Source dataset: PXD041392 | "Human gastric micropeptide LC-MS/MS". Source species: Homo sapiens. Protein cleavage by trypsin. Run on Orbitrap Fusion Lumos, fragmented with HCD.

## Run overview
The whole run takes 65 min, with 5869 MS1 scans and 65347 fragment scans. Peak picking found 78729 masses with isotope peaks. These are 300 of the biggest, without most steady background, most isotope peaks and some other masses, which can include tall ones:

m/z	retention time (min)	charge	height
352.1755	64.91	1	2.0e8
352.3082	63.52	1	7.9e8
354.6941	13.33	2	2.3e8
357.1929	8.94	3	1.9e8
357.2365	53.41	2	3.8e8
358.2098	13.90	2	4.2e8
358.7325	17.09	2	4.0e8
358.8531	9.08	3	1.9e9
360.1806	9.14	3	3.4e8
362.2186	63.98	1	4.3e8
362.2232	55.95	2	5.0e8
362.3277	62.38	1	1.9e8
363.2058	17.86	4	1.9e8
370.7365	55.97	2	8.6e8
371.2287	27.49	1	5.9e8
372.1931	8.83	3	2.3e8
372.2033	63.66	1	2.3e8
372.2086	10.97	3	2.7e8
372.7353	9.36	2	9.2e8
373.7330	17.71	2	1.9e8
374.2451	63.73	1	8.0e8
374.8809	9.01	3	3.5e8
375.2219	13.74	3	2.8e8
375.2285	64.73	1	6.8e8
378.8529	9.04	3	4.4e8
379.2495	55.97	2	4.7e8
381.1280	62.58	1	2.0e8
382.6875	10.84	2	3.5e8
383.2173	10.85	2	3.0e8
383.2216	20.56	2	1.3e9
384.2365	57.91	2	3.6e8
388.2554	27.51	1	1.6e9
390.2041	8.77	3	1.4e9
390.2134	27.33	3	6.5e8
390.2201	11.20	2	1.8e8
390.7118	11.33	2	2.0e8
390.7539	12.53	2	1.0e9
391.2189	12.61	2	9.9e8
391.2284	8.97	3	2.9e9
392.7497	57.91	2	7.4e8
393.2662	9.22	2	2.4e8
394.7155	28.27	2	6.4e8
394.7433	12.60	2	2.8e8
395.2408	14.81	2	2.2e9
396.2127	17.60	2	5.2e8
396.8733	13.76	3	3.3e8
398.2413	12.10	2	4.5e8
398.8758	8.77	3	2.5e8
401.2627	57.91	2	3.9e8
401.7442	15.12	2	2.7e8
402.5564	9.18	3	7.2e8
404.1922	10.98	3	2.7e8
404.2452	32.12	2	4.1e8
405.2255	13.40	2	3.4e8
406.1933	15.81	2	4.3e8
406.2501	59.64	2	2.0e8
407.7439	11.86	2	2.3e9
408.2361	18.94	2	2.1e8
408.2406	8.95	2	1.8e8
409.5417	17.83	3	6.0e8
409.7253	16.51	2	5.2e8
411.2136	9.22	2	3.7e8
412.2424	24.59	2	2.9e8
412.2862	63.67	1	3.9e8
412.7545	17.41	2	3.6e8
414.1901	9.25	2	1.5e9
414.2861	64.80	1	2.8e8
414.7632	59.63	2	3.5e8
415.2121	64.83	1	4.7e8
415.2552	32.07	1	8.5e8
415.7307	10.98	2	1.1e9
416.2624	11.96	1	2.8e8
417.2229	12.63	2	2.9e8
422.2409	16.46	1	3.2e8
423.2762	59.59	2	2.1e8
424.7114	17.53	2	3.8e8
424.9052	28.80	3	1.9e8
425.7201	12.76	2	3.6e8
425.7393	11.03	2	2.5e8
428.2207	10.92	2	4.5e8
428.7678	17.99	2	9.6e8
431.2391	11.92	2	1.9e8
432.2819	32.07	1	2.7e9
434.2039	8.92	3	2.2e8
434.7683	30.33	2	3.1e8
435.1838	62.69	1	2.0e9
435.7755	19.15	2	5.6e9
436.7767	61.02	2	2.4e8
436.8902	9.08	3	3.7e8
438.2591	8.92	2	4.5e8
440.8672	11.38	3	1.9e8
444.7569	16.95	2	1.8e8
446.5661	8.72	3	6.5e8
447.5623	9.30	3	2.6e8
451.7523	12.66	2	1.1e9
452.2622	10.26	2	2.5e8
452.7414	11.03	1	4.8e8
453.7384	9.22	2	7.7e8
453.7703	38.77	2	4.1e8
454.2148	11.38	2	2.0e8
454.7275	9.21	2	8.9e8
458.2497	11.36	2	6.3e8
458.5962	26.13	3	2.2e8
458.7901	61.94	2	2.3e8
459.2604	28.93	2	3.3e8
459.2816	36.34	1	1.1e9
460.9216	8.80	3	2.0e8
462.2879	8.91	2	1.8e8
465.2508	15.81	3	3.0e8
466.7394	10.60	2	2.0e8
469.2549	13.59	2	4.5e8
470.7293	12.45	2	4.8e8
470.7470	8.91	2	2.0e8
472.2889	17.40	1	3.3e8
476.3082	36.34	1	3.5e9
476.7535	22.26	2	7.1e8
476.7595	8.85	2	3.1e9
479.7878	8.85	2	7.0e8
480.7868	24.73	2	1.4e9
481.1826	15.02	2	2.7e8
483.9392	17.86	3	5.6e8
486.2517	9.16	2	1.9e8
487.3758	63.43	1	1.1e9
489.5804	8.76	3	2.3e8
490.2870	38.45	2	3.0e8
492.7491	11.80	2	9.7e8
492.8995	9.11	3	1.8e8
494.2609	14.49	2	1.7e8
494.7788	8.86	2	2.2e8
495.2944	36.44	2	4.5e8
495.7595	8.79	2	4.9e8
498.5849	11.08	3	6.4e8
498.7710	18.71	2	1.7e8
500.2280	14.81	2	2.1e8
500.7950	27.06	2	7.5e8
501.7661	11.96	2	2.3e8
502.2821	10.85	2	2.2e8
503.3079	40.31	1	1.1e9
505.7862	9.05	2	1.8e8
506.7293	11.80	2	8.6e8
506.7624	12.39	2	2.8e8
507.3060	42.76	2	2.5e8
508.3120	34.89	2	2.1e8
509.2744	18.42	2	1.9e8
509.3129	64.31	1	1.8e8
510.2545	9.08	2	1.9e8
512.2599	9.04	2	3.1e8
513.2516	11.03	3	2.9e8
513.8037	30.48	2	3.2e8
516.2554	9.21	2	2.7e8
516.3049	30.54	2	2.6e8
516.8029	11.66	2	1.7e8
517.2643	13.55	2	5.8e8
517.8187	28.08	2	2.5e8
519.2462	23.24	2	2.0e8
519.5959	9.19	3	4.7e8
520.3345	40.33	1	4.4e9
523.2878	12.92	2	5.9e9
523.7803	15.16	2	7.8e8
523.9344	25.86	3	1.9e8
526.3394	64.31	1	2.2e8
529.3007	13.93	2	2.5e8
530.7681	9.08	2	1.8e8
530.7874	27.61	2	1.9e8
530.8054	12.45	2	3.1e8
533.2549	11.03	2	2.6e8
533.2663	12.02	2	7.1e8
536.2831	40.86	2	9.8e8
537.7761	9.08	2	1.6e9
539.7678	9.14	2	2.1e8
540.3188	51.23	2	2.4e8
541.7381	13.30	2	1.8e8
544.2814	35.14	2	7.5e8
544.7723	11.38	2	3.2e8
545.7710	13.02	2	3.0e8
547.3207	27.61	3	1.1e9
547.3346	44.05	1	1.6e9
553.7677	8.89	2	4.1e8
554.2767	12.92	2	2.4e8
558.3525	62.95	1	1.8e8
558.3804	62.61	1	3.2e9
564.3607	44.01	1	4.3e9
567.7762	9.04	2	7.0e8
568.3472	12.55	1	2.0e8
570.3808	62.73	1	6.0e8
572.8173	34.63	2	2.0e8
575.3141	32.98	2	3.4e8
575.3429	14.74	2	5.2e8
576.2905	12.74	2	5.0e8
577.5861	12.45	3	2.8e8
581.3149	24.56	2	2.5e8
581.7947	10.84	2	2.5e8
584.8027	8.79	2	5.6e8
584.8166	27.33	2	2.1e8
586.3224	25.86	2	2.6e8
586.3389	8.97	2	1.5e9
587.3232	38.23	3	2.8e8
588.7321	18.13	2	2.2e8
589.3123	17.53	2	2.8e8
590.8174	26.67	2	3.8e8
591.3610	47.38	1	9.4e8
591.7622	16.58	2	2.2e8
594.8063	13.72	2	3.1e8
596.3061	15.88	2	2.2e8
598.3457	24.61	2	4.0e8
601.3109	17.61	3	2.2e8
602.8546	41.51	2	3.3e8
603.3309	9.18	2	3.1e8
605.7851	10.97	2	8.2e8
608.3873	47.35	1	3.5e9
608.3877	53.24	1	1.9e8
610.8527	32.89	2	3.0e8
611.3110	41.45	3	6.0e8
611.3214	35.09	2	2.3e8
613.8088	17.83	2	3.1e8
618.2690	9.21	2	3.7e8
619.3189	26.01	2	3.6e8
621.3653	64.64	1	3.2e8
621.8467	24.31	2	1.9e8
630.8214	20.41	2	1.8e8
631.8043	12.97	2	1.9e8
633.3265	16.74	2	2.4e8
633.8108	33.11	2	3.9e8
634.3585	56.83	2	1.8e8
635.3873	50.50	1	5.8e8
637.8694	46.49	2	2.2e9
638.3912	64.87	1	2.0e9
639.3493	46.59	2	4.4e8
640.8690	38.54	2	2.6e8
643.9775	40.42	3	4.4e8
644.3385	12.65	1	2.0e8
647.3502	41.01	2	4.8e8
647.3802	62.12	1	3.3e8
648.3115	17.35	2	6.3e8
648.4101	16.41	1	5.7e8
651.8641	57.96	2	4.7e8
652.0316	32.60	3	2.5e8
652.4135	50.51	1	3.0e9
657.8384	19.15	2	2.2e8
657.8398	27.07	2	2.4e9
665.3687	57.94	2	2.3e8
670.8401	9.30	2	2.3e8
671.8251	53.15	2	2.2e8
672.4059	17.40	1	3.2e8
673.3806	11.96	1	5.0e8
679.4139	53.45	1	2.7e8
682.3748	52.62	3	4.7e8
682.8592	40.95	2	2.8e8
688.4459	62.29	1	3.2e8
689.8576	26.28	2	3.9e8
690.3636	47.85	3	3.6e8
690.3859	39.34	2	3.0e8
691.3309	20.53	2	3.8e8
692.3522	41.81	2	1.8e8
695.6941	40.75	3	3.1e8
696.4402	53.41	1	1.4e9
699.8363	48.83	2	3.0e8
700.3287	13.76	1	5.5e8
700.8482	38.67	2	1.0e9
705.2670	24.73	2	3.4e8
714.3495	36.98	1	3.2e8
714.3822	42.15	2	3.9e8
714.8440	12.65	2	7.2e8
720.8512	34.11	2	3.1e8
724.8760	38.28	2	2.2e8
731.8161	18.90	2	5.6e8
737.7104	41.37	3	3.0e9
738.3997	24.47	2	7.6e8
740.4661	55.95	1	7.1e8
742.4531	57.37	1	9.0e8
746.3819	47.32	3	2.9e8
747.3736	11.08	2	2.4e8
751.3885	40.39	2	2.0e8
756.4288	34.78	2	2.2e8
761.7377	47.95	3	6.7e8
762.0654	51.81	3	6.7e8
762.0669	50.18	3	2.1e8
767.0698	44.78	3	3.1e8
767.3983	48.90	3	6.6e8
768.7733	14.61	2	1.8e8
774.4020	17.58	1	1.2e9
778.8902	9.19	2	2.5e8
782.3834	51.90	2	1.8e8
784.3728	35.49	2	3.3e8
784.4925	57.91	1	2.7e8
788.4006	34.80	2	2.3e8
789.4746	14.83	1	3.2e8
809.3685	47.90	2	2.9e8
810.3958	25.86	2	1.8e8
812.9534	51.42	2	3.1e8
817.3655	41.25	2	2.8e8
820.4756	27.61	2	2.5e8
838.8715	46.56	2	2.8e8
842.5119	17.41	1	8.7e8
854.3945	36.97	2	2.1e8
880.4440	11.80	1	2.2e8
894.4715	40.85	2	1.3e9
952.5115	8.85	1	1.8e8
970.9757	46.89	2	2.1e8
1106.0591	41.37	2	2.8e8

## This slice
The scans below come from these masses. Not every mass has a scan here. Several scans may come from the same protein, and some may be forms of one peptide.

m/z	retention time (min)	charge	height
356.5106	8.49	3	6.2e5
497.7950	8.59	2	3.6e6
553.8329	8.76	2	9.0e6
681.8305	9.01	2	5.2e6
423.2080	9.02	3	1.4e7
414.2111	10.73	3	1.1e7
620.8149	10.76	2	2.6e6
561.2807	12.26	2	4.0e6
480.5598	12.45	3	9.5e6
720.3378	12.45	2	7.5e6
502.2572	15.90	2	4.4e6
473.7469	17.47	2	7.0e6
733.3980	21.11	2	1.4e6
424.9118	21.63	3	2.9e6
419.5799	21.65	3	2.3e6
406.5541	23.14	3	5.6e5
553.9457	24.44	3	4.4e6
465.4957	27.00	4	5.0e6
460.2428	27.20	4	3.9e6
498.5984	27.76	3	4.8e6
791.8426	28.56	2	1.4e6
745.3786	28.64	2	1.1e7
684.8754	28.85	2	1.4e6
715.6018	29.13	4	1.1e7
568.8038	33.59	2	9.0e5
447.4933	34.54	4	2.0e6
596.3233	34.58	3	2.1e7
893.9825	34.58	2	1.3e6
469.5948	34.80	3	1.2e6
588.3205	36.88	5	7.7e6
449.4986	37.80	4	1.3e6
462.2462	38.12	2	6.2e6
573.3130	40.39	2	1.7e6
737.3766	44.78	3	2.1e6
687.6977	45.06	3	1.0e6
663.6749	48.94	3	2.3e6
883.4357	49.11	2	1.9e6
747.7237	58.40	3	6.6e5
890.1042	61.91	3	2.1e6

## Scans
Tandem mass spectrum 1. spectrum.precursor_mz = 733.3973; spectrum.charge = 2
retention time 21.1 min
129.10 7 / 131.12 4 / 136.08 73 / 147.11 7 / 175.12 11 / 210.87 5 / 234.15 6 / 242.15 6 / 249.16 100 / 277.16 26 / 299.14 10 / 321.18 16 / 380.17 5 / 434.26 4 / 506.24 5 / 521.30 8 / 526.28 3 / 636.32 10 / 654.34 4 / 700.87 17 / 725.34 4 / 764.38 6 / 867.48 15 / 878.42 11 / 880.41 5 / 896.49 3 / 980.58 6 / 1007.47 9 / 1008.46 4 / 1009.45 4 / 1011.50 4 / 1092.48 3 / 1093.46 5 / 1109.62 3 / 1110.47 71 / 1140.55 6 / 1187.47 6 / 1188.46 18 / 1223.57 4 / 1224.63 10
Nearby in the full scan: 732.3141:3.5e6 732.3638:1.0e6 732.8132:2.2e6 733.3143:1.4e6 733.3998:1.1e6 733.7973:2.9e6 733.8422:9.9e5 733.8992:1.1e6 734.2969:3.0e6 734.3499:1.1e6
Proposed sequence: LQDELGGQTVLHR
Estimated probability: 90%
From: Villin-like protein (VILL, O15195)
Assigned peaks:
ion	m/z
y1	175.12
y8	867.48
y9	980.58
y10	1109.62
y11	1224.63
b2	242.15

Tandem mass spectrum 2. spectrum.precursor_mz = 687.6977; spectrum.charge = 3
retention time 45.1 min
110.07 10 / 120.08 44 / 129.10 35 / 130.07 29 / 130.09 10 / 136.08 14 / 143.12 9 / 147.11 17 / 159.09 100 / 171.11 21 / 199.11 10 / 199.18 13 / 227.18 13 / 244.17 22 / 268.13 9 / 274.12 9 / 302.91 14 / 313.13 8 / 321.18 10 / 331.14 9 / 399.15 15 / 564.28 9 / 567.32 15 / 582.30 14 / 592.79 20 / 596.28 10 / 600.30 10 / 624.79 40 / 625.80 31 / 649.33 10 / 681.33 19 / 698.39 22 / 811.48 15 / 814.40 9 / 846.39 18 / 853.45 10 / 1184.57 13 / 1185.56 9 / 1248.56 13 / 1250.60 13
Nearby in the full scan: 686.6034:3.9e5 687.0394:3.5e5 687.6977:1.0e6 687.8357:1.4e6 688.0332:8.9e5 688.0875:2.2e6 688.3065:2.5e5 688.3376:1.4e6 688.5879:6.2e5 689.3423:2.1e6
Proposed sequence: KVVADGAGLPGEDWVFVSSK
Estimated probability: 85%
From: GDP-L-fucose synthase (GFUS, Q13630)
Assigned peaks:
ion	m/z
y1	147.11
y3	321.18
y5	567.32
y11	1250.60
y11²⁺	625.80
b8	698.39
b9	811.48
y1-H2O	129.10
y1-NH3	130.09
internal PGED	399.15
imm(F)	120.08
imm(W)	159.09

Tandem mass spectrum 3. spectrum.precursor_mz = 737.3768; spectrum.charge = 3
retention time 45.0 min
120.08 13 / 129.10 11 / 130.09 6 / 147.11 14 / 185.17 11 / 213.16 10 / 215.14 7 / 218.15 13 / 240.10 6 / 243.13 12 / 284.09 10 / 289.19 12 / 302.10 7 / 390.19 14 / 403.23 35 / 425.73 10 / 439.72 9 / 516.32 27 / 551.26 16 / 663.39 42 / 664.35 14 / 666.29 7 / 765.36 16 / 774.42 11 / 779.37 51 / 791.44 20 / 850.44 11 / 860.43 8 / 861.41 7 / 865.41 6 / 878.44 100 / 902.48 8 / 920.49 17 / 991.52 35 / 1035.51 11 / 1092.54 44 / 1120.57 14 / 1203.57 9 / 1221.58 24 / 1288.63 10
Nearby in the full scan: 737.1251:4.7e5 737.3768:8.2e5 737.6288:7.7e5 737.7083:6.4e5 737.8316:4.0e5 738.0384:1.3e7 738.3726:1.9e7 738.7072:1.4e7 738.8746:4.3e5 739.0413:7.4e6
Proposed sequence: KNGVQAM(ox)VEFDSVQSAQRAK selected as M+1
Estimated probability: 25%
Lower-ranked matches: SAPGTSPRTSSSSSFSDKKPAK [5%]; GGLPVDEATWERMWKHVAK [5%]
Different peptides fit this precursor.
From: Heterogeneous nuclear ribonucleoprotein L (HNRNPL, P14866), if the peptide is right
Assigned peaks for the leading candidate:
ion	m/z
y1	147.11
y2	218.15
b10	1120.57
y1-H2O	129.10
y1-NH3	130.09
imm(F)	120.08

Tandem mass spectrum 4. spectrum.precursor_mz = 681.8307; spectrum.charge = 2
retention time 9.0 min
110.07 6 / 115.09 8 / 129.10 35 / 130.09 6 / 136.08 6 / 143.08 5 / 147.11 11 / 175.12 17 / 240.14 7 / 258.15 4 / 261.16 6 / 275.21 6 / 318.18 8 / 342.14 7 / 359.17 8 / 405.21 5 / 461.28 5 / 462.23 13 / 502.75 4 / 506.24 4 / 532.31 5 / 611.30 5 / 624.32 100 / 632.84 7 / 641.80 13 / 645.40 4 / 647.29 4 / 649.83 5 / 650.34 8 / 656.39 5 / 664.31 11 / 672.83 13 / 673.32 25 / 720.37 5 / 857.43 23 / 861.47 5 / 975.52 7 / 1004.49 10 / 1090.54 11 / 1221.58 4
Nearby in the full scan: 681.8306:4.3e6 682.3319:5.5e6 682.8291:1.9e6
Proposed sequence: DSRFPNQNQTR
Estimated probability: 75%
From: Cytochrome c oxidase subunit 6B1 (COX6B1, P14854), if the peptide is right
Assigned peaks:
ion	m/z
y1	175.12
y7	857.43
y8	1004.49
y8²⁺	502.75
y10²⁺	624.32
b3	359.17
b4	506.24
b3-NH3	342.14
precursor-H2O²⁺	672.83
precursor-NH3²⁺	673.32

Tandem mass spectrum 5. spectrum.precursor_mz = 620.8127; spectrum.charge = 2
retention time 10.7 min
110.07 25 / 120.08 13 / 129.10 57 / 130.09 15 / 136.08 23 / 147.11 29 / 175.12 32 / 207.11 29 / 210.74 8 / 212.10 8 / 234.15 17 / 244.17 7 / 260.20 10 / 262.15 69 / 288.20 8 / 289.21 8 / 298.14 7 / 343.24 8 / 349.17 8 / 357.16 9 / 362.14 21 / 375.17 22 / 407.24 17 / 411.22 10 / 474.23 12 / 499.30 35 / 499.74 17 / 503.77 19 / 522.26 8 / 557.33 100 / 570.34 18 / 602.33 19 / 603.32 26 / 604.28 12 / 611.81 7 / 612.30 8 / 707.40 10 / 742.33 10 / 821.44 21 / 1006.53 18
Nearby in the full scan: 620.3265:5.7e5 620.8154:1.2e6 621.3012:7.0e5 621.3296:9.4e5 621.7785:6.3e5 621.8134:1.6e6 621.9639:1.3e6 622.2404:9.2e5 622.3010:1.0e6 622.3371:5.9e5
Proposed sequence: SFGGAGGHAPGVAR
Estimated probability: 90%
From: Heterogeneous nuclear ribonucleoprotein M (HNRNPM, P52272)
Assigned peaks:
ion	m/z
y1	175.12
y5	499.30
y6	570.34
y7	707.40
y9	821.44
y9²⁺	411.22
y12	1006.53
y12²⁺	503.77
b9	742.33
a2	207.11
precursor-H2O²⁺	611.81
precursor-NH3²⁺	612.30
imm(H)	110.07
imm(F)	120.08

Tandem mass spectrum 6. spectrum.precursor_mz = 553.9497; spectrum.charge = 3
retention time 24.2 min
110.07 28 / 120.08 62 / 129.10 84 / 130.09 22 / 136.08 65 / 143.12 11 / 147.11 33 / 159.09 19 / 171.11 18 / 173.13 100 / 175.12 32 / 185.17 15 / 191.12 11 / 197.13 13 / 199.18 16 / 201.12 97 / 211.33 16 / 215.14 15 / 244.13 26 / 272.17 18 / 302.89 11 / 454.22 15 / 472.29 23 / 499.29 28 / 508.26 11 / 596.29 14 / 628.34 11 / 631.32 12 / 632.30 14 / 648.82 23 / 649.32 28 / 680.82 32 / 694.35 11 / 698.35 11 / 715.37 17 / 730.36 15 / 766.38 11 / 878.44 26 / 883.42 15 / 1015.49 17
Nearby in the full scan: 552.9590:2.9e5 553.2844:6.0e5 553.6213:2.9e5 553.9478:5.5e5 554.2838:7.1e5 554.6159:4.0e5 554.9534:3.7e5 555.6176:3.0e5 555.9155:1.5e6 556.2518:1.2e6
Proposed sequence: SIVPTM(ox)HYQDSLPR
Estimated probability: 90%
From: Carnitine O-palmitoyltransferase 2, mitochondrial (CPT2, P23786)
Assigned peaks:
ion	m/z
y1	175.12
y2	272.17
y4	472.29
y6	715.37
y7	878.44
y8	1015.49
y8²⁺	508.26
y10²⁺	632.30
y11²⁺	680.82
y11³⁺	454.22
y12²⁺	730.36
b2	201.12
y6-NH3	698.35
y11-CH4SO²⁺	648.82
a2	173.13
internal VP	197.13
imm(H)	110.07
imm(Y)	136.08
y11-CH4SO²⁺ isotope	649.32

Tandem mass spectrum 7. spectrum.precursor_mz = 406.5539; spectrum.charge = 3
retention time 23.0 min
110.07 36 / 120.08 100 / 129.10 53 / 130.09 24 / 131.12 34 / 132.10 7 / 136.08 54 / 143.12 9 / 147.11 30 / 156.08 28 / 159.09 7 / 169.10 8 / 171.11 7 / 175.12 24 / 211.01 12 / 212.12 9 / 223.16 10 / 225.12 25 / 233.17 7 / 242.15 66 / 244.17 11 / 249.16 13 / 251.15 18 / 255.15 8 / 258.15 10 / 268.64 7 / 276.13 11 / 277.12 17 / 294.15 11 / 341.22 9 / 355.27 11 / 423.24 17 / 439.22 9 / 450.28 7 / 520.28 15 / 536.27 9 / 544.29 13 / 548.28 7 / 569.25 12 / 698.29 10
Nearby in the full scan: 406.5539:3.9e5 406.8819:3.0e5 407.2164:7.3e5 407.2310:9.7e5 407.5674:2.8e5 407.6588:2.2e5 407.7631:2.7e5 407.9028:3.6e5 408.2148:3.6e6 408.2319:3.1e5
Proposed sequence: KLLPDDPYEK
Estimated probability: 90%
From: Glutathione S-transferase omega-1 (GSTO1, P78417)
Assigned peaks:
ion	m/z
y1	147.11
y3	439.22
y4	536.27
y4²⁺	268.64
b3	355.27
y1-H2O	129.10
y1-NH3	130.09
y2-H2O	258.15
imm(Y)	136.08

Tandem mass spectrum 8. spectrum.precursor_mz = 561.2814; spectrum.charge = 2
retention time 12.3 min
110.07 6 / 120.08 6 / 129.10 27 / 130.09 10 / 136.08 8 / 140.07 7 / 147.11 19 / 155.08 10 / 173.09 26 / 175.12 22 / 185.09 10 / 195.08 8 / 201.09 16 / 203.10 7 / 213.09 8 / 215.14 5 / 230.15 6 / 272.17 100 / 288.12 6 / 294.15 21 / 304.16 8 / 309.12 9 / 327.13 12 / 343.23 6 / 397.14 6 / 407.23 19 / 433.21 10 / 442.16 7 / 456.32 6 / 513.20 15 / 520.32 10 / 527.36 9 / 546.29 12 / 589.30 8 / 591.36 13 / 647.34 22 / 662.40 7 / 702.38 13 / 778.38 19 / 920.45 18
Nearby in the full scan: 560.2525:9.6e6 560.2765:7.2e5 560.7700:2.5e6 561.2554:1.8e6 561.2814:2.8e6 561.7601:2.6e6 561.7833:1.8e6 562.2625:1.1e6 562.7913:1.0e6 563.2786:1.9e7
Proposed sequence: ETDNAAIIM(ox)K
Estimated probability: 99%
From: Glia maturation factor gamma (GMFG, O60234)
Assigned peaks:
ion	m/z
y1	147.11
y2	294.15
y3	407.23
y4	520.32
y5	591.36
y6	662.40
y1-H2O	129.10
y1-NH3	130.09
y2-CH4SO	230.15
y3-CH4SO	343.23
y4-CH4SO	456.32
y5-CH4SO	527.36
b2-H2O	213.09
b4-H2O	442.16
b5-H2O	513.20
a2	203.10

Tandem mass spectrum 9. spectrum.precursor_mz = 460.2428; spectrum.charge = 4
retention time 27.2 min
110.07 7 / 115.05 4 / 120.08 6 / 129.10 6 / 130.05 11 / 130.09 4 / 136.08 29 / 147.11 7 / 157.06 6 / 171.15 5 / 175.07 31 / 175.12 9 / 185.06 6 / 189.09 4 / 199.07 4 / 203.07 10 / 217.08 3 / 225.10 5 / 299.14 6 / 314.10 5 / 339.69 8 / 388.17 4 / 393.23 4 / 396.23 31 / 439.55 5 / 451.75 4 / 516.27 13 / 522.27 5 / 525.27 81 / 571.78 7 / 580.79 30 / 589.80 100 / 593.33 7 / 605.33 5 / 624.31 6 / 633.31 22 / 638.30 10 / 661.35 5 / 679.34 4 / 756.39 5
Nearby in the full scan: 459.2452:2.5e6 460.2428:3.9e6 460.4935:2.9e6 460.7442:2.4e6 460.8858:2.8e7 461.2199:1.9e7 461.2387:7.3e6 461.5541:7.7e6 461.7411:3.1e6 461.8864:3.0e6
Proposed sequence: YSHLQPGDHLTDITLK
Estimated probability: 60%
From: Lysine--tRNA ligase (KARS1, Q15046), if the peptide is right
Assigned peaks:
ion	m/z
y1	147.11
y11²⁺	605.33
b3	388.17
y1-H2O	129.10
y1-NH3	130.09
imm(H)	110.07
imm(Y)	136.08

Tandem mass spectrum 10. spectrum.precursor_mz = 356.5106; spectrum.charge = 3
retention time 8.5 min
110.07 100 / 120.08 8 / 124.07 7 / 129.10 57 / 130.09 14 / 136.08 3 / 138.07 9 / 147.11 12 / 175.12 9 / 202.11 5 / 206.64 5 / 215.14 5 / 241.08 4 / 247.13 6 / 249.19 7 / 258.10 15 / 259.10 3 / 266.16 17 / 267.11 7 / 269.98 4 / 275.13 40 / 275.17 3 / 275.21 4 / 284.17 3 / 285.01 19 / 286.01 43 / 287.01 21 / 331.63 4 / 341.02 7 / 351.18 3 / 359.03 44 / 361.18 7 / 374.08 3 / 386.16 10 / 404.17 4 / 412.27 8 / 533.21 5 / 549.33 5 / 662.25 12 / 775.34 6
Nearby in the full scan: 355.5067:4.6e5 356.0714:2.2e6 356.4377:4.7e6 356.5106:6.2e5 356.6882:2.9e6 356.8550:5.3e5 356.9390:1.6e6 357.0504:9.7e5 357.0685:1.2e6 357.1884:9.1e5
Proposed sequence: RHEFHGER
Estimated probability: 40%
From: Septin-10 (SEPTIN10, Q9P0V9), if the peptide is right
Assigned peaks:
ion	m/z
y1	175.12
y3	361.18
imm(H)	110.07
imm(F)	120.08
Another precursor seems to contribute: HHEEEIVHHKK, charge 4, m/z 356.44; its peaks: y1 147.11, b2 275.13, y2 275.21, b3 404.17, y3 412.27, b4 533.21, y4 549.33, b5 662.25, b6 775.34

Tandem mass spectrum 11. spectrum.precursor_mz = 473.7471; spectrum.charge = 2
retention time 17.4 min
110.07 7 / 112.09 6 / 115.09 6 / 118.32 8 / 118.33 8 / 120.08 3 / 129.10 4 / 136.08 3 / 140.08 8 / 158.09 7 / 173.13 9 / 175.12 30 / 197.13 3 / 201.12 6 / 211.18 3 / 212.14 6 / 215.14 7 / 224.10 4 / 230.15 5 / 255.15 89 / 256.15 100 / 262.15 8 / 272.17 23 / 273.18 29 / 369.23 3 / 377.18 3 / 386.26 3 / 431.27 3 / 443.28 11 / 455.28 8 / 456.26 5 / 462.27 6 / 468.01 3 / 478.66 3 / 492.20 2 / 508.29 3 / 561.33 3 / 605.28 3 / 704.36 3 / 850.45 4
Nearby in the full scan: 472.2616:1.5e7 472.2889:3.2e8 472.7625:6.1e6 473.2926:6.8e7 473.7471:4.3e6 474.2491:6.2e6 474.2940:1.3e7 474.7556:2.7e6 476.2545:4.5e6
Proposed sequence: LEVLDDSR
Estimated probability: 99%
From: Epidermal growth factor receptor kinase substrate 8-like protein 1 (EPS8L1, Q8TE68)
Assigned peaks:
ion	m/z
y1	175.12
y2	262.15
y3	377.18
y4	492.20
y5	605.28
y6	704.36
b4	455.28
y1-NH3	158.09
a2	215.14
imm(R-NH3)	112.09

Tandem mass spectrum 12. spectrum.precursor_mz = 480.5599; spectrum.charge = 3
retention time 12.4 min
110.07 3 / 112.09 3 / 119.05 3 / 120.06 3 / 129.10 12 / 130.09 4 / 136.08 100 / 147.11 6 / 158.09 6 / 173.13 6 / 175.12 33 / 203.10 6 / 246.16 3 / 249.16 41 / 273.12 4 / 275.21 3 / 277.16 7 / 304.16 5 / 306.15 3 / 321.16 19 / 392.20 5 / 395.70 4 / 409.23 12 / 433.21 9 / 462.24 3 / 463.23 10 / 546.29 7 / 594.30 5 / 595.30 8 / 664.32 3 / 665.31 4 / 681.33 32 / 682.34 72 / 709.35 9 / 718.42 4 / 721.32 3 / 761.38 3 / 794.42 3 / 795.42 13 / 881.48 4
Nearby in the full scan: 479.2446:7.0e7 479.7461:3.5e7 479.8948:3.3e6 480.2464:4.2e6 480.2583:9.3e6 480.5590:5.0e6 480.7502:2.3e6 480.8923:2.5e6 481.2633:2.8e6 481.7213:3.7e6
Proposed sequence: KEDQTEYLEER
Estimated probability: 99%
From: Heat shock protein HSP 90-alpha (HSP90AA1, P07900) (or a close relative)
Assigned peaks:
ion	m/z
y1	175.12
y2	304.16
y3	433.21
y4	546.29
y5	709.35
y1-NH3	158.09
imm(R-NH3)	112.09
imm(Y)	136.08

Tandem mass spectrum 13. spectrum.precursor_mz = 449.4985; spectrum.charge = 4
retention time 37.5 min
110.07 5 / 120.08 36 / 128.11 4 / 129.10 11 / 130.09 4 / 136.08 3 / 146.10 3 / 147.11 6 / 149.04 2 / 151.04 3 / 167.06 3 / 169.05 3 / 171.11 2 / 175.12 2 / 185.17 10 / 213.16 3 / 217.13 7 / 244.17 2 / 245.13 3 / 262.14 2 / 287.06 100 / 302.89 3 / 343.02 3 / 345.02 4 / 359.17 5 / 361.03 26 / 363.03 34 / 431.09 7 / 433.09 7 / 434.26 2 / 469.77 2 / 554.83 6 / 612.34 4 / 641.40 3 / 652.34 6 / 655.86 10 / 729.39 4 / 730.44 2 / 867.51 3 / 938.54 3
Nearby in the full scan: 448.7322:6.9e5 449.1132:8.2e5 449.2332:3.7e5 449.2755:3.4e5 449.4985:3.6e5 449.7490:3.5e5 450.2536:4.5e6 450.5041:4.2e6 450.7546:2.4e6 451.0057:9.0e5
Proposed sequence: FPAEIHVVHLSTAFAR
Estimated probability: 60%
From: Carbonic anhydrase 9 (CA9, Q16790), if the peptide is right
Assigned peaks:
ion	m/z
y1	175.12
y6	652.34
b2	245.13
a2	217.13
imm(H)	110.07
imm(F)	120.08

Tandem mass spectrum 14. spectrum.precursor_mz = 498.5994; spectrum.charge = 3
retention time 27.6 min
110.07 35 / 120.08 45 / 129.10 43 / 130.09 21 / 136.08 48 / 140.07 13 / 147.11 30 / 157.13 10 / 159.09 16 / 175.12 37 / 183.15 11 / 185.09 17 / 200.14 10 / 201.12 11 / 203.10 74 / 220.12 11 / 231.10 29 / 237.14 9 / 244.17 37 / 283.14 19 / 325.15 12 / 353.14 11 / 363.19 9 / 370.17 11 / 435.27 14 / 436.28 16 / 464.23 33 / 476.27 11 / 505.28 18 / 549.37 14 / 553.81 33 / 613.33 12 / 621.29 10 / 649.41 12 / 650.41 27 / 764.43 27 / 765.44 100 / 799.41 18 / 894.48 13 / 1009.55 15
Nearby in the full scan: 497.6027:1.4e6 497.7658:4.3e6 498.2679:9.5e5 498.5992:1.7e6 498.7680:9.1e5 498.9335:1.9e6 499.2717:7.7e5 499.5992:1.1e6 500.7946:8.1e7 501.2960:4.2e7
Proposed sequence: QGTTPPIWHLTDK
Estimated probability: 99%
From: Double-stranded RNA-specific adenosine deaminase (ADAR, P55265)
Assigned peaks:
ion	m/z
y1	147.11
y3	363.19
y4	476.27
y5	613.33
y6	799.41
y8	1009.55
y8²⁺	505.28
y9²⁺	553.81
y1-H2O	129.10
y1-NH3	130.09
y7-H2O	894.48
b4-H2O	370.17
imm(H)	110.07
imm(W)	159.09

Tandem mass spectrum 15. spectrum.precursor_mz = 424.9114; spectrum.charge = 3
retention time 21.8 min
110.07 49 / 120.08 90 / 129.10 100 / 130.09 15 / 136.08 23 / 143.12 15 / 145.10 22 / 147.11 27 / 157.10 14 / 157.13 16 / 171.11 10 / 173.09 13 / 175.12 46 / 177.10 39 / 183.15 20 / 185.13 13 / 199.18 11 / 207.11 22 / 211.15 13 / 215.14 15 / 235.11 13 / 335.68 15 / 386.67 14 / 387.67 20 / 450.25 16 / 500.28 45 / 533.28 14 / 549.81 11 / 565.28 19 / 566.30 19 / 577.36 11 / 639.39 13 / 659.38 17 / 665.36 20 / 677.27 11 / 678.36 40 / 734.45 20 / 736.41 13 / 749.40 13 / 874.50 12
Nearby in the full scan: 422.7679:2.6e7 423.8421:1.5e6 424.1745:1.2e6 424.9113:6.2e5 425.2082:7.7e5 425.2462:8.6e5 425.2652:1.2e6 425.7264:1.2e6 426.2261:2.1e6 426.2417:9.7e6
Proposed sequence: GVELSKEELIR
Estimated probability: 50%
From: Signal recognition particle receptor subunit alpha (SRPRA, P08240), if the peptide is right
Assigned peaks:
ion	m/z
y1	175.12
y5	659.38
y7	874.50
b2	157.10
b10²⁺	549.81
a2	129.10

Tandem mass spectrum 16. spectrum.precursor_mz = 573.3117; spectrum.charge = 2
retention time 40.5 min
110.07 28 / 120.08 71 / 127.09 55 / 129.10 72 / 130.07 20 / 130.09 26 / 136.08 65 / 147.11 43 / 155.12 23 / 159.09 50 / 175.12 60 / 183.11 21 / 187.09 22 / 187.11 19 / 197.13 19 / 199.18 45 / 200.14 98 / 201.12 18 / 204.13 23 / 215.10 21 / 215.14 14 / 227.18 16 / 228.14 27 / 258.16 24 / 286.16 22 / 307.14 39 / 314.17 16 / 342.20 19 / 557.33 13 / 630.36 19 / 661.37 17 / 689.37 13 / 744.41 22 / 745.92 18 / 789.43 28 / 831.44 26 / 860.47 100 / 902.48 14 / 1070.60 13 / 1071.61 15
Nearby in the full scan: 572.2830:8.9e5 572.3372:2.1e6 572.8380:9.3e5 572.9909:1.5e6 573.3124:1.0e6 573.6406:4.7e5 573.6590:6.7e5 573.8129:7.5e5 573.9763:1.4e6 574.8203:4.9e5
Proposed sequence: VWAQEMLLR
Estimated probability: 99%
From: Epidermal growth factor receptor kinase substrate 8-like protein 1 (EPS8L1, Q8TE68)
Assigned peaks:
ion	m/z
y1	175.12
y5	661.37
y6	789.43
y7	860.47
b2	286.16
a2	258.16
imm(W)	159.09

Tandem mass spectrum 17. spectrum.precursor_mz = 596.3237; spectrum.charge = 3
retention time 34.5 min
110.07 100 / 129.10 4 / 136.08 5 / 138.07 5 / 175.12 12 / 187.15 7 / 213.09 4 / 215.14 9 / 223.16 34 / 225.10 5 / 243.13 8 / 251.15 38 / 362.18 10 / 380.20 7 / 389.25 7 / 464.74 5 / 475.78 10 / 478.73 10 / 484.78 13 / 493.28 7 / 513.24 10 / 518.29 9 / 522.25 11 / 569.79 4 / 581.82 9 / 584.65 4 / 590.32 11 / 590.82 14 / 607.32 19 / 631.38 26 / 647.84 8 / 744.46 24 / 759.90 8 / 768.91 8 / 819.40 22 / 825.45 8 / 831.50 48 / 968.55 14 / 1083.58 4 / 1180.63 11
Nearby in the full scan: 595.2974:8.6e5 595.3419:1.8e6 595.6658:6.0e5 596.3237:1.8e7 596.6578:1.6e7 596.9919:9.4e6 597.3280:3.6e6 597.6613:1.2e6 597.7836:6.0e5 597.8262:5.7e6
Proposed sequence: HLEINPDHSIIETLR
Estimated probability: 99%
From: Heat shock protein HSP 90-alpha (HSP90AA1, P07900)
Assigned peaks:
ion	m/z
y1	175.12
y3	389.25
y4	518.29
y5	631.38
y6	744.46
y7	831.50
y8	968.55
y8²⁺	484.78
y9	1083.58
y10	1180.63
y10²⁺	590.82
y11²⁺	647.84
y13²⁺	768.91
y14²⁺	825.45
b2	251.15
b3	380.20
b4	493.28
b5	607.32
b7	819.40
b8²⁺	478.73
b9²⁺	522.25
y8-H2O²⁺	475.78
y10-H2O²⁺	581.82
y13-H2O²⁺	759.90
b3-H2O	362.18
b9-H2O²⁺	513.24
b10-H2O²⁺	569.79
a2	223.16
precursor-H2O³⁺	590.32
internal TL-CO	187.15
internal PD	213.09
internal TL	215.14
internal HS	225.10
internal LE	243.13
imm(H)	110.07

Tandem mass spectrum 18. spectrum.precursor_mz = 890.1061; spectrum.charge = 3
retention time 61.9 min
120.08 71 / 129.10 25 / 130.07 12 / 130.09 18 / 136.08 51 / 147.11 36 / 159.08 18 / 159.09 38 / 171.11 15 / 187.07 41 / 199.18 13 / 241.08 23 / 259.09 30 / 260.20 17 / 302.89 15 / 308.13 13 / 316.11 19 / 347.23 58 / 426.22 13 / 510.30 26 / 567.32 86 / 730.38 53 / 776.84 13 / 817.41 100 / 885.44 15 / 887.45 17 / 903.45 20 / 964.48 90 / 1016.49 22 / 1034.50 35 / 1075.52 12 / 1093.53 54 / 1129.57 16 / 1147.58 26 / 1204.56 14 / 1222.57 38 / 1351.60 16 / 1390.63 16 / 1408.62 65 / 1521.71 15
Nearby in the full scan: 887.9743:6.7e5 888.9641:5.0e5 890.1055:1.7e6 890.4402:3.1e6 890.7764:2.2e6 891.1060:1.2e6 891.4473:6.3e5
Proposed sequence: IGWSLTTSGMLLGEEEFSYGYSLK
Estimated probability: 99%
From: Heterogeneous nuclear ribonucleoprotein U (HNRNPU, Q00839)
Assigned peaks:
ion	m/z
y1	147.11
y2	260.20
y3	347.23
y4	510.30
y5	567.32
y6	730.38
y7	817.41
y8	964.48
y9	1093.53
y10	1222.57
y11	1351.60
y12	1408.62
y13	1521.71
b2	171.11
b9	903.45
b10	1034.50
b11	1147.58
y1-H2O	129.10
y1-NH3	130.09
y9-H2O	1075.52
y10-H2O	1204.56
y12-H2O	1390.63
b4-H2O	426.22
b9-H2O	885.44
b10-H2O	1016.49
b11-H2O	1129.57
internal GE-CO	159.08
internal GE	187.07
internal EE-H2O	241.08
internal EE	259.09
internal SYG	308.13
internal GEE	316.11
imm(F)	120.08
imm(Y)	136.08
imm(W)	159.09

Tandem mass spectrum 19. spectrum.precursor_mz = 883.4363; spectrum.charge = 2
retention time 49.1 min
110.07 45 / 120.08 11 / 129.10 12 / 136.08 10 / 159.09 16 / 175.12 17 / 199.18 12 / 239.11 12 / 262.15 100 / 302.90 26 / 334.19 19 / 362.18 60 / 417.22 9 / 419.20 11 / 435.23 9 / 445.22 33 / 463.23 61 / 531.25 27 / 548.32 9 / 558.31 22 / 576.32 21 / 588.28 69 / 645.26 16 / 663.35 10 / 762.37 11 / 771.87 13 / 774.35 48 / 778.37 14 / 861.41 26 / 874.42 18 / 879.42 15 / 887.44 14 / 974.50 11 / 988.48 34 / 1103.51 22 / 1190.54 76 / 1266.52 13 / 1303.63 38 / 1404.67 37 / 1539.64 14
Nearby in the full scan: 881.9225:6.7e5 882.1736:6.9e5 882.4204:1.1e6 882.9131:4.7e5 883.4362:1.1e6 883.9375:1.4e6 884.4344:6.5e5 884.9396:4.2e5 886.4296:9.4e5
Proposed sequence: (pyro)-QLHTLSDTLWGPGDSR
Estimated probability: 99%
From: Carbonic anhydrase 9 (CA9, Q16790)
Assigned peaks:
ion	m/z
y1	175.12
y2	262.15
y5	531.25
y6	588.28
y7	774.35
y8	887.44
y9	988.48
y10	1103.51
y11	1190.54
y12	1303.63
y13	1404.67
b3	362.18
b4	463.23
b5	576.32
b6	663.35
b7	778.37
b8	879.42
y14-H2O²⁺	762.37
b4-H2O	445.22
b5-H2O	558.31
b8-H2O	861.41
b9-H2O	974.50
a3	334.19
a4	435.23
a5	548.32
precursor-H2O²⁺	874.42
internal HT	239.11
imm(H)	110.07
imm(W)	159.09

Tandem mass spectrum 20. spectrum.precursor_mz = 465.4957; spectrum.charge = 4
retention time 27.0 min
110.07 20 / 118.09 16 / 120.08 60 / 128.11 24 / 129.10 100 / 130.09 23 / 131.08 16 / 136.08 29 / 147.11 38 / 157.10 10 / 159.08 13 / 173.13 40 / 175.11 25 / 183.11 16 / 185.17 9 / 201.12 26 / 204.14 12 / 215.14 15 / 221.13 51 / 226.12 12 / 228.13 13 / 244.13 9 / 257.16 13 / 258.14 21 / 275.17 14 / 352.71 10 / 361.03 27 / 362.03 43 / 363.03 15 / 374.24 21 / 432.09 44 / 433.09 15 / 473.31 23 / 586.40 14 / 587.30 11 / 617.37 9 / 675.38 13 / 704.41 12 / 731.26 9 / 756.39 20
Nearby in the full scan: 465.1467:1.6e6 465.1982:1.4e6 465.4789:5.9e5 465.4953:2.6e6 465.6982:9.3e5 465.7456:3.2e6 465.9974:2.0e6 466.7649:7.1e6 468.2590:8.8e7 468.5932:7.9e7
Proposed sequence: VTFDDHDTVDKIVVQK
Estimated probability: 99%
From: Heterogeneous nuclear ribonucleoprotein A3 (HNRNPA3, P51991)
Assigned peaks:
ion	m/z
y1	147.11
y2	275.17
y3	374.24
y4	473.31
y5	586.40
y13²⁺	756.39
y15³⁺	587.30
b2	201.12
y1-H2O	129.10
y1-NH3	130.09
y2-H2O	257.16
y2-NH3	258.14
b2-H2O	183.11
a2	173.13
imm(H)	110.07
imm(F)	120.08

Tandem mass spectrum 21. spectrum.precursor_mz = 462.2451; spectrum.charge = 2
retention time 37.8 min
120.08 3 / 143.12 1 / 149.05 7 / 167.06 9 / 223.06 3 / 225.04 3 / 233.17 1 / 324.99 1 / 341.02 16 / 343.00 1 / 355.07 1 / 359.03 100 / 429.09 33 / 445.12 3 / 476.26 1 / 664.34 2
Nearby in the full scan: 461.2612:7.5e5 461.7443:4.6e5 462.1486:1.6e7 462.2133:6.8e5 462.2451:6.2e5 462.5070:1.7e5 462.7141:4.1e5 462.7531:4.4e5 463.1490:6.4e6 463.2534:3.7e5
Proposed sequence: KMDNFLR
Estimated probability: 60%
From: INO80 complex subunit D (INO80D, Q53TQ3), if the peptide is right
Assigned peaks:
ion	m/z
y5	664.34
imm(F)	120.08

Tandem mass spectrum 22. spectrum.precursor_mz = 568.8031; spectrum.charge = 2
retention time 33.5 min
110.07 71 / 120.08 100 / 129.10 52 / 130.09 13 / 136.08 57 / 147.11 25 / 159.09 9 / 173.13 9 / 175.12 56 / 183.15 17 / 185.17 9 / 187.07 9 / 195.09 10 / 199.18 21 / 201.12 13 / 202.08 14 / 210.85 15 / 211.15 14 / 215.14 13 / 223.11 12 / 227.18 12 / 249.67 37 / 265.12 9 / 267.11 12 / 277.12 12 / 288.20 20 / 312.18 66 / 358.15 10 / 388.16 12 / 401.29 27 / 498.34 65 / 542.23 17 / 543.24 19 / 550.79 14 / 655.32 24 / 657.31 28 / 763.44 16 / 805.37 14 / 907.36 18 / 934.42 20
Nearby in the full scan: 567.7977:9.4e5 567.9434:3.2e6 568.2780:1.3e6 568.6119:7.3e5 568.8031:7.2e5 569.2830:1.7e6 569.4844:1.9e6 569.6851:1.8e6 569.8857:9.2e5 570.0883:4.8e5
Proposed sequence: SNTAGLDIFAK
Estimated probability: 45%
From: Chloride intracellular channel protein 1 (CLIC1, O00299), if the peptide is right
Assigned peaks:
ion	m/z
y1	147.11
y7	763.44
b2	202.08
y1-H2O	129.10
y1-NH3	130.09
y2-NH3	201.12
imm(F)	120.08

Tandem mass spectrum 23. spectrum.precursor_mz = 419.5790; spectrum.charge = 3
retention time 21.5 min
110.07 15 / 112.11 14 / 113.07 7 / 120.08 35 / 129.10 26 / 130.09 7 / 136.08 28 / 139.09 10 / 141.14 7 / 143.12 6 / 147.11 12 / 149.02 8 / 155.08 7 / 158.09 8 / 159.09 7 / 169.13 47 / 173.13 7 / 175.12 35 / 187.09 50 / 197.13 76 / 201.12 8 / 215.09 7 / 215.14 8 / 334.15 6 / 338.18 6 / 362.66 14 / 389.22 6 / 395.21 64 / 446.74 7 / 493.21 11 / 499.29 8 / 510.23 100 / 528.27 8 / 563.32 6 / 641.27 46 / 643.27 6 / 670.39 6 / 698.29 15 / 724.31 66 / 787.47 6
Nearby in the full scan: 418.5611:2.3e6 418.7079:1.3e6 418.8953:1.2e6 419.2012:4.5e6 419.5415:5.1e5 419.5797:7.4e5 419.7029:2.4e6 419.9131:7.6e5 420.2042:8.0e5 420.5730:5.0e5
Proposed sequence: LEQVEKELLR
Estimated probability: 60%
From: ATP synthase peripheral stalk subunit OSCP, mitochondrial (ATP5PO, P48047), if the peptide is right
Assigned peaks:
ion	m/z
y1	175.12
y6	787.47
y1-NH3	158.09
y8-NH3²⁺	499.29
y9-H2O²⁺	563.32
a2	215.14

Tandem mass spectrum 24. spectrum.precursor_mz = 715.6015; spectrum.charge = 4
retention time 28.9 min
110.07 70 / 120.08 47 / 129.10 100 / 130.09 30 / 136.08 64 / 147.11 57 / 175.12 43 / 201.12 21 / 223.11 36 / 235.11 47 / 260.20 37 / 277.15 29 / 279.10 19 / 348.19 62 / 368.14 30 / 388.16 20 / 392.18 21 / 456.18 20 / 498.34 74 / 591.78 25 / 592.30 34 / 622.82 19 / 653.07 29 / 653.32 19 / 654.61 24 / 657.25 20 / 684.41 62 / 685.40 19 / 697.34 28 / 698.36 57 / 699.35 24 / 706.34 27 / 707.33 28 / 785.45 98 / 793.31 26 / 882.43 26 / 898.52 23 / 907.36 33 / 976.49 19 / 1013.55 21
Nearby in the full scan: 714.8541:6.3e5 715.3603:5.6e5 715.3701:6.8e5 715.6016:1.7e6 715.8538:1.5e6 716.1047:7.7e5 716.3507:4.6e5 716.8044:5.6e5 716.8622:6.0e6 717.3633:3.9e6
Proposed sequence: SYHEEFNPPKEPM(ox)KDDITGEPLIR selected as M+1
Estimated probability: 90%
From: Adenylate kinase 2, mitochondrial (AK2, P54819)
Assigned peaks:
ion	m/z
y1	175.12
y4	498.34
y6	684.41
y7	785.45
y8	898.52
y9	1013.55
b3	388.16
b6	793.31
b7	907.36
a2	223.11
precursor-CH4SO⁴⁺	699.35
imm(H)	110.07
imm(F)	120.08
imm(Y)	136.08

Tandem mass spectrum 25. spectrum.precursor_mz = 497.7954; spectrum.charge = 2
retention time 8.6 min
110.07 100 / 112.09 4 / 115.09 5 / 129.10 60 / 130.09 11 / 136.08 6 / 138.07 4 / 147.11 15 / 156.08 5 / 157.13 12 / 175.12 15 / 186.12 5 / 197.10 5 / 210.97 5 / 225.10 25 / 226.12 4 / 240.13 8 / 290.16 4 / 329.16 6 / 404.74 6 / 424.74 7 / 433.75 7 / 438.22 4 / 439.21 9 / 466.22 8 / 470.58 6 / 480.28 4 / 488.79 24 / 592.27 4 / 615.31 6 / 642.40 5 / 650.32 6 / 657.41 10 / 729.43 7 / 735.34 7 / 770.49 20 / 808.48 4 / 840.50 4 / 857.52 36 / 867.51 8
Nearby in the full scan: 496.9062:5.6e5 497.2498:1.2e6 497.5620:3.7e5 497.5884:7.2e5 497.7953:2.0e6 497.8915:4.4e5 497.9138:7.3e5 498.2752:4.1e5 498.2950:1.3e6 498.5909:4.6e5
Proposed sequence: HSLSGRPLK
Estimated probability: 99%
From: Heterogeneous nuclear ribonucleoprotein M (HNRNPM, P52272)
Assigned peaks:
ion	m/z
y1	147.11
y6	657.41
y7	770.49
y8	857.52
b2	225.10
b8²⁺	424.74
y1-H2O	129.10
y1-NH3	130.09
y8-NH3	840.50
a2	197.10
precursor-H2O²⁺	488.79
imm(H)	110.07
imm(R-NH3)	112.09

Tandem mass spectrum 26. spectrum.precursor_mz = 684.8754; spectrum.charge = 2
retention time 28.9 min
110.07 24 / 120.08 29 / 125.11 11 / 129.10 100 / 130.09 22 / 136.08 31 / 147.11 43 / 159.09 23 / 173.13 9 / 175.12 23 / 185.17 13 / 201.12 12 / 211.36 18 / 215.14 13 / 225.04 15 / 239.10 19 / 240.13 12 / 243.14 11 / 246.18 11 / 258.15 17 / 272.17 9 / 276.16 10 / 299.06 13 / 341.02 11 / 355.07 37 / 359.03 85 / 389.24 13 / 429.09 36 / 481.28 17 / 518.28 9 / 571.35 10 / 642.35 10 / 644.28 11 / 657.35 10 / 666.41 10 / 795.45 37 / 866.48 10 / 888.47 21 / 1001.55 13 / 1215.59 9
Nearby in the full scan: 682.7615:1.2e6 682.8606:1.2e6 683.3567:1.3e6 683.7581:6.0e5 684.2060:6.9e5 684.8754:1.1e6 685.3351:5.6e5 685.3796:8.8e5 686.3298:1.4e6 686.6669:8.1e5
Proposed sequence: (pyro)-QQKLEQLELEK
Estimated probability: 99%
From: Protein FAM107B (FAM107B, Q9H098)
Assigned peaks:
ion	m/z
y1	147.11
y2	276.16
y3	389.24
y4	518.28
y7	888.47
y8	1001.55
b4	481.28
y1-H2O	129.10
y1-NH3	130.09
y2-H2O	258.15

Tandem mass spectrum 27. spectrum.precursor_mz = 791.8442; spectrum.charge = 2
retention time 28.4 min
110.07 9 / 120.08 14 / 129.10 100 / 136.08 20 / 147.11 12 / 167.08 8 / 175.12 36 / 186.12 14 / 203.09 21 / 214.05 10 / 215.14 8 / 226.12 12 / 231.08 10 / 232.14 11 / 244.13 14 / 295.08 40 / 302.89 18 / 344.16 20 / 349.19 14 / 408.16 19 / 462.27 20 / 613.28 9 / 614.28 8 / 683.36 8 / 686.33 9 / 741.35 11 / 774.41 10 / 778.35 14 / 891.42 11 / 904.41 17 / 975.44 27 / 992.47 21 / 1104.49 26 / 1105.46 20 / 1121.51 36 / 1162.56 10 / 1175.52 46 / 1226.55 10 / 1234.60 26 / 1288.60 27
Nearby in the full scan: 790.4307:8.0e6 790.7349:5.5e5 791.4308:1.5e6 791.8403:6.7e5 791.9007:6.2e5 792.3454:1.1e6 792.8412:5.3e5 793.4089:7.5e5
Proposed sequence: M(ox)M(ox)IAEAYQSMYGR
Estimated probability: 99%
From: Annexin A10 (ANXA10, Q9UJ72)
Assigned peaks:
ion	m/z
y1	175.12
y2	232.14
y5	613.28
y6	741.35
y7	904.41
y8	975.44
y9	1104.49
y10	1175.52
y11	1288.60
b2	295.08
b3	408.16
b2-CH4SO	231.08
b3-CH4SO	344.16
b7-CH4SO	778.35
imm(Y)	136.08

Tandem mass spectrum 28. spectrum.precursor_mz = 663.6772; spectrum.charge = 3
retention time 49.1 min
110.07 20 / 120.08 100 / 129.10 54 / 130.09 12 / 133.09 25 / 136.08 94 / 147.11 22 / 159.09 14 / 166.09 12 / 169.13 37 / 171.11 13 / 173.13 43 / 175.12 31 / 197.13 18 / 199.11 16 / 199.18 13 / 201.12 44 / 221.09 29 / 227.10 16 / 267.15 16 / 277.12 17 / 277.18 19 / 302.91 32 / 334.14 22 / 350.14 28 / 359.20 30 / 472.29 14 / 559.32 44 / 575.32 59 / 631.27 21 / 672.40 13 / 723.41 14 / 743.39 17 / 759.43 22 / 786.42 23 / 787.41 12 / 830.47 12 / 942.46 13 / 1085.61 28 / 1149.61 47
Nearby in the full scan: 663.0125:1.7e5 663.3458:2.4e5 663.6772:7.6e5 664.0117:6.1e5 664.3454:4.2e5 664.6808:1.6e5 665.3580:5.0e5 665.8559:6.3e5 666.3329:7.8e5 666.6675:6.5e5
Proposed sequence: YGEFFPVPESILTSM(ox)KK
Estimated probability: 90%
From: Tryptophan--tRNA ligase, mitochondrial (WARS2, Q9UGM6)
Assigned peaks:
ion	m/z
y1	147.11
y6	723.41
y10	1149.61
y10²⁺	575.32
b2	221.09
b3	350.14
y1-H2O	129.10
y1-NH3	130.09
internal GEF	334.14
imm(F)	120.08
imm(Y)	136.08

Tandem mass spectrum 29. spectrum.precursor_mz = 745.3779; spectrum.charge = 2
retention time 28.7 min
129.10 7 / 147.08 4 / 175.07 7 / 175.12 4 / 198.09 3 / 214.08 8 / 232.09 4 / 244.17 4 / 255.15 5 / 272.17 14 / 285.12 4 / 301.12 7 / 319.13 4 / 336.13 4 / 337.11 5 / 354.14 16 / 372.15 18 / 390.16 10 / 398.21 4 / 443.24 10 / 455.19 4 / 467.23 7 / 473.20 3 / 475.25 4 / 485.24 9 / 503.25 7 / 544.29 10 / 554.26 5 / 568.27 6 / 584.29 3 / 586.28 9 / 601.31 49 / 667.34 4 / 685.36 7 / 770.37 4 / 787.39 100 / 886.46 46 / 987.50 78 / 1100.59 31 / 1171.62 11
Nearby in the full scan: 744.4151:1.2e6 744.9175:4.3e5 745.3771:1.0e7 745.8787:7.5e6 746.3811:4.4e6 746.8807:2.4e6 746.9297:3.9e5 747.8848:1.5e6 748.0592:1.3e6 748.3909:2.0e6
Proposed sequence: SSGSALTVWGTGNPR
Estimated probability: 99%
From: GDP-L-fucose synthase (GFUS, Q13630)
Assigned peaks:
ion	m/z
y1	175.12
y2	272.17
y4	443.24
y5	544.29
y6	601.31
y7	787.39
y8	886.46
y9	987.50
y10	1100.59
y11	1171.62
b2	175.07
b3	232.09
b4	319.13
b5	390.16
b6	503.25
y2-NH3	255.15
y7-NH3	770.37
b3-H2O	214.08
b4-H2O	301.12
b5-H2O	372.15
b6-H2O	485.24
b7-H2O	586.28
b8-H2O	685.36
a2	147.08
a6	475.25

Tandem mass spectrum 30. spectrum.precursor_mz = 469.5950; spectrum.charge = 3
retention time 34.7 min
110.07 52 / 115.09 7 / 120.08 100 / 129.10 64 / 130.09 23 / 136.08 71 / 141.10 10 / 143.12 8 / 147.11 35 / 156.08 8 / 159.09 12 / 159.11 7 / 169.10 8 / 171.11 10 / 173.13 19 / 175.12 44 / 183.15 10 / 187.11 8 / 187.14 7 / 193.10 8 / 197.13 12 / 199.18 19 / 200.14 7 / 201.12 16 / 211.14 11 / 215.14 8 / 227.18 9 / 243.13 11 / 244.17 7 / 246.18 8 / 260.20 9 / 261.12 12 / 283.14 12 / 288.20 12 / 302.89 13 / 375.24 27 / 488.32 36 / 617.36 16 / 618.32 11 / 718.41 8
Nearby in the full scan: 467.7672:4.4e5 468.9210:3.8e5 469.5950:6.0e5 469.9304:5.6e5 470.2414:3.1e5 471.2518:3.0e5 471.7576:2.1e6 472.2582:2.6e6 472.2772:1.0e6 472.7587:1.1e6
Proposed sequence: KFNLDATELSIR
Estimated probability: 99%
From: Syntaxin-6 (STX6, O43752)
Assigned peaks:
ion	m/z
y1	175.12
y2	288.20
y3	375.24
y4	488.32
y5	617.36
y6	718.41
b5	618.32
imm(F)	120.08

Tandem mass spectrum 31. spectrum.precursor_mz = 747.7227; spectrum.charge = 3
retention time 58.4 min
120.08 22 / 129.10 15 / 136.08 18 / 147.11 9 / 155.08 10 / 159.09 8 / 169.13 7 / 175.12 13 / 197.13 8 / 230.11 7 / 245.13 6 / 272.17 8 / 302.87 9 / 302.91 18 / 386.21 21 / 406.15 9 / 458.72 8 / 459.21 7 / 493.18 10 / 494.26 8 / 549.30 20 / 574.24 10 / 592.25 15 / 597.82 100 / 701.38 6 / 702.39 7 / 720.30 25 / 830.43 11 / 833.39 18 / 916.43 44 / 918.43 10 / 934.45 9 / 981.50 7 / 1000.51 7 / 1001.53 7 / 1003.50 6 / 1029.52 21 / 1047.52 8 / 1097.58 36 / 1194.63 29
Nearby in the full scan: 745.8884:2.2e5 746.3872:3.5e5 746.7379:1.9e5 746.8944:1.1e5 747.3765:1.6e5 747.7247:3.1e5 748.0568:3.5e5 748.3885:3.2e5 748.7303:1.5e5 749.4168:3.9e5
Proposed sequence: N(-nh3)NGHSVQLTLPPGLEMALGPGR
Estimated probability: 35%
Lower-ranked matches: NN(-nh3)GHSVQLTLPPGLEMALGPGR [35%]
Too few site-determining ions to place the modification firmly.
From: Carbonic anhydrase 9 (CA9, Q16790), if the peptide is right
Assigned peaks for the leading candidate:
ion	m/z
y1	175.12
y4	386.21
y7	701.38
y8	830.43
y11	1097.58
y11²⁺	549.30
y12	1194.63
y12²⁺	597.82
b4	406.15
b5	493.18
b6	592.25
b7	720.30
b8	833.39
b9	934.45
b10	1047.52
b6-H2O	574.24
b9-H2O	916.43
b9-H2O²⁺	458.72
b9-NH3²⁺	459.21
b10-H2O	1029.52
internal PG	155.08
internal PPGLE	494.26

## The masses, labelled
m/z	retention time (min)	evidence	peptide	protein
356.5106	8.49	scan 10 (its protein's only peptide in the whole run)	RHEFHGER (only a guess)	SEPTIN10, if the peptide is right (rests on one peptide)
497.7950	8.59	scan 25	HSLSGRPLK	HNRNPM
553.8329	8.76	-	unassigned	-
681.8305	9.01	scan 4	DSRFPNQNQTR (uncertain)	COX6B1, if the peptide is right
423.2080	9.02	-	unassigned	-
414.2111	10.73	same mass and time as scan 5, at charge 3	SFGGAGGHAPGVAR	HNRNPM
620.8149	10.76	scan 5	SFGGAGGHAPGVAR	HNRNPM
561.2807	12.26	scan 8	ETDNAAIIM(ox)K	GMFG
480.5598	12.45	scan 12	KEDQTEYLEER	HSP90AA1 (or a close relative)
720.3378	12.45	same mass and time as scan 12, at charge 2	KEDQTEYLEER	HSP90AA1 (or a close relative)
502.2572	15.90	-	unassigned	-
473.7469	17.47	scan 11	LEVLDDSR	EPS8L1
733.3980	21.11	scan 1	LQDELGGQTVLHR	VILL
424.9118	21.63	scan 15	GVELSKEELIR (only a guess)	SRPRA, if the peptide is right
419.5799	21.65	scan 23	LEQVEKELLR (uncertain)	ATP5PO, if the peptide is right
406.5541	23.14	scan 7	KLLPDDPYEK	GSTO1
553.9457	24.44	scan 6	SIVPTM(ox)HYQDSLPR	CPT2
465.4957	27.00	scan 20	VTFDDHDTVDKIVVQK	HNRNPA3
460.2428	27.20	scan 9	YSHLQPGDHLTDITLK (uncertain)	KARS1, if the peptide is right
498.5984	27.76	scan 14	QGTTPPIWHLTDK	ADAR
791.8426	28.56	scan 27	M(ox)M(ox)IAEAYQSMYGR	ANXA10
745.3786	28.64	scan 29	SSGSALTVWGTGNPR	GFUS
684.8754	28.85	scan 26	(pyro)-QQKLEQLELEK	FAM107B
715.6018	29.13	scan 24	SYHEEFNPPKEPM(ox)KDDITGEPLIR selected as M+1	AK2
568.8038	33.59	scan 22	SNTAGLDIFAK (only a guess)	CLIC1, if the peptide is right
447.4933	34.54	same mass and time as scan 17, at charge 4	HLEINPDHSIIETLR	HSP90AA1
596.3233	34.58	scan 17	HLEINPDHSIIETLR	HSP90AA1
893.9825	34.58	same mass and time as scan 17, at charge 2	HLEINPDHSIIETLR	HSP90AA1
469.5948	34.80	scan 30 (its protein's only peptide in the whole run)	KFNLDATELSIR	STX6 (rests on one peptide)
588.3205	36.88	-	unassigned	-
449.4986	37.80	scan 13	FPAEIHVVHLSTAFAR (uncertain)	CA9, if the peptide is right
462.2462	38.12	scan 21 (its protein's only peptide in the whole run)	KMDNFLR (uncertain)	INO80D, if the peptide is right (rests on one peptide)
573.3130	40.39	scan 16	VWAQEMLLR	EPS8L1
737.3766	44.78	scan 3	KNGVQAM(ox)VEFDSVQSAQRAK selected as M+1 (only a guess)	HNRNPL, if the peptide is right
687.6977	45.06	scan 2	KVVADGAGLPGEDWVFVSSK	GFUS
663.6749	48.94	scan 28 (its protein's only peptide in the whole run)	YGEFFPVPESILTSM(ox)KK	WARS2 (rests on one peptide)
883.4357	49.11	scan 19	(pyro)-QLHTLSDTLWGPGDSR	CA9
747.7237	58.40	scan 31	N(-nh3)NGHSVQLTLPPGLEMALGPGR (only a guess)	CA9, if the peptide is right
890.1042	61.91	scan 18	IGWSLTTSGMLLGEEEFSYGYSLK	HNRNPU

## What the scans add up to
- Scans 2 and 29: 2 peptides of GDP-L-fucose synthase (GFUS, Q13630). These scans cover residues 25-44 and 200-214 of its 321 residues.
- Scans 5 and 25: 2 peptides of Heterogeneous nuclear ribonucleoprotein M (HNRNPM, P52272). These scans cover residues 135-143 and 637-650 of its 730 residues.
- Scans 11 and 16: 2 peptides of Epidermal growth factor receptor kinase substrate 8-like protein 1 (EPS8L1, Q8TE68). These scans cover residues 71-79 and 505-512 of its 723 residues.
- Scans 12 and 17: 2 peptides of Heat shock protein HSP 90-alpha (HSP90AA1, P07900). These scans cover residues 191-201 and 633-647 of its 732 residues. 1 of the peptides could also come from a close relative.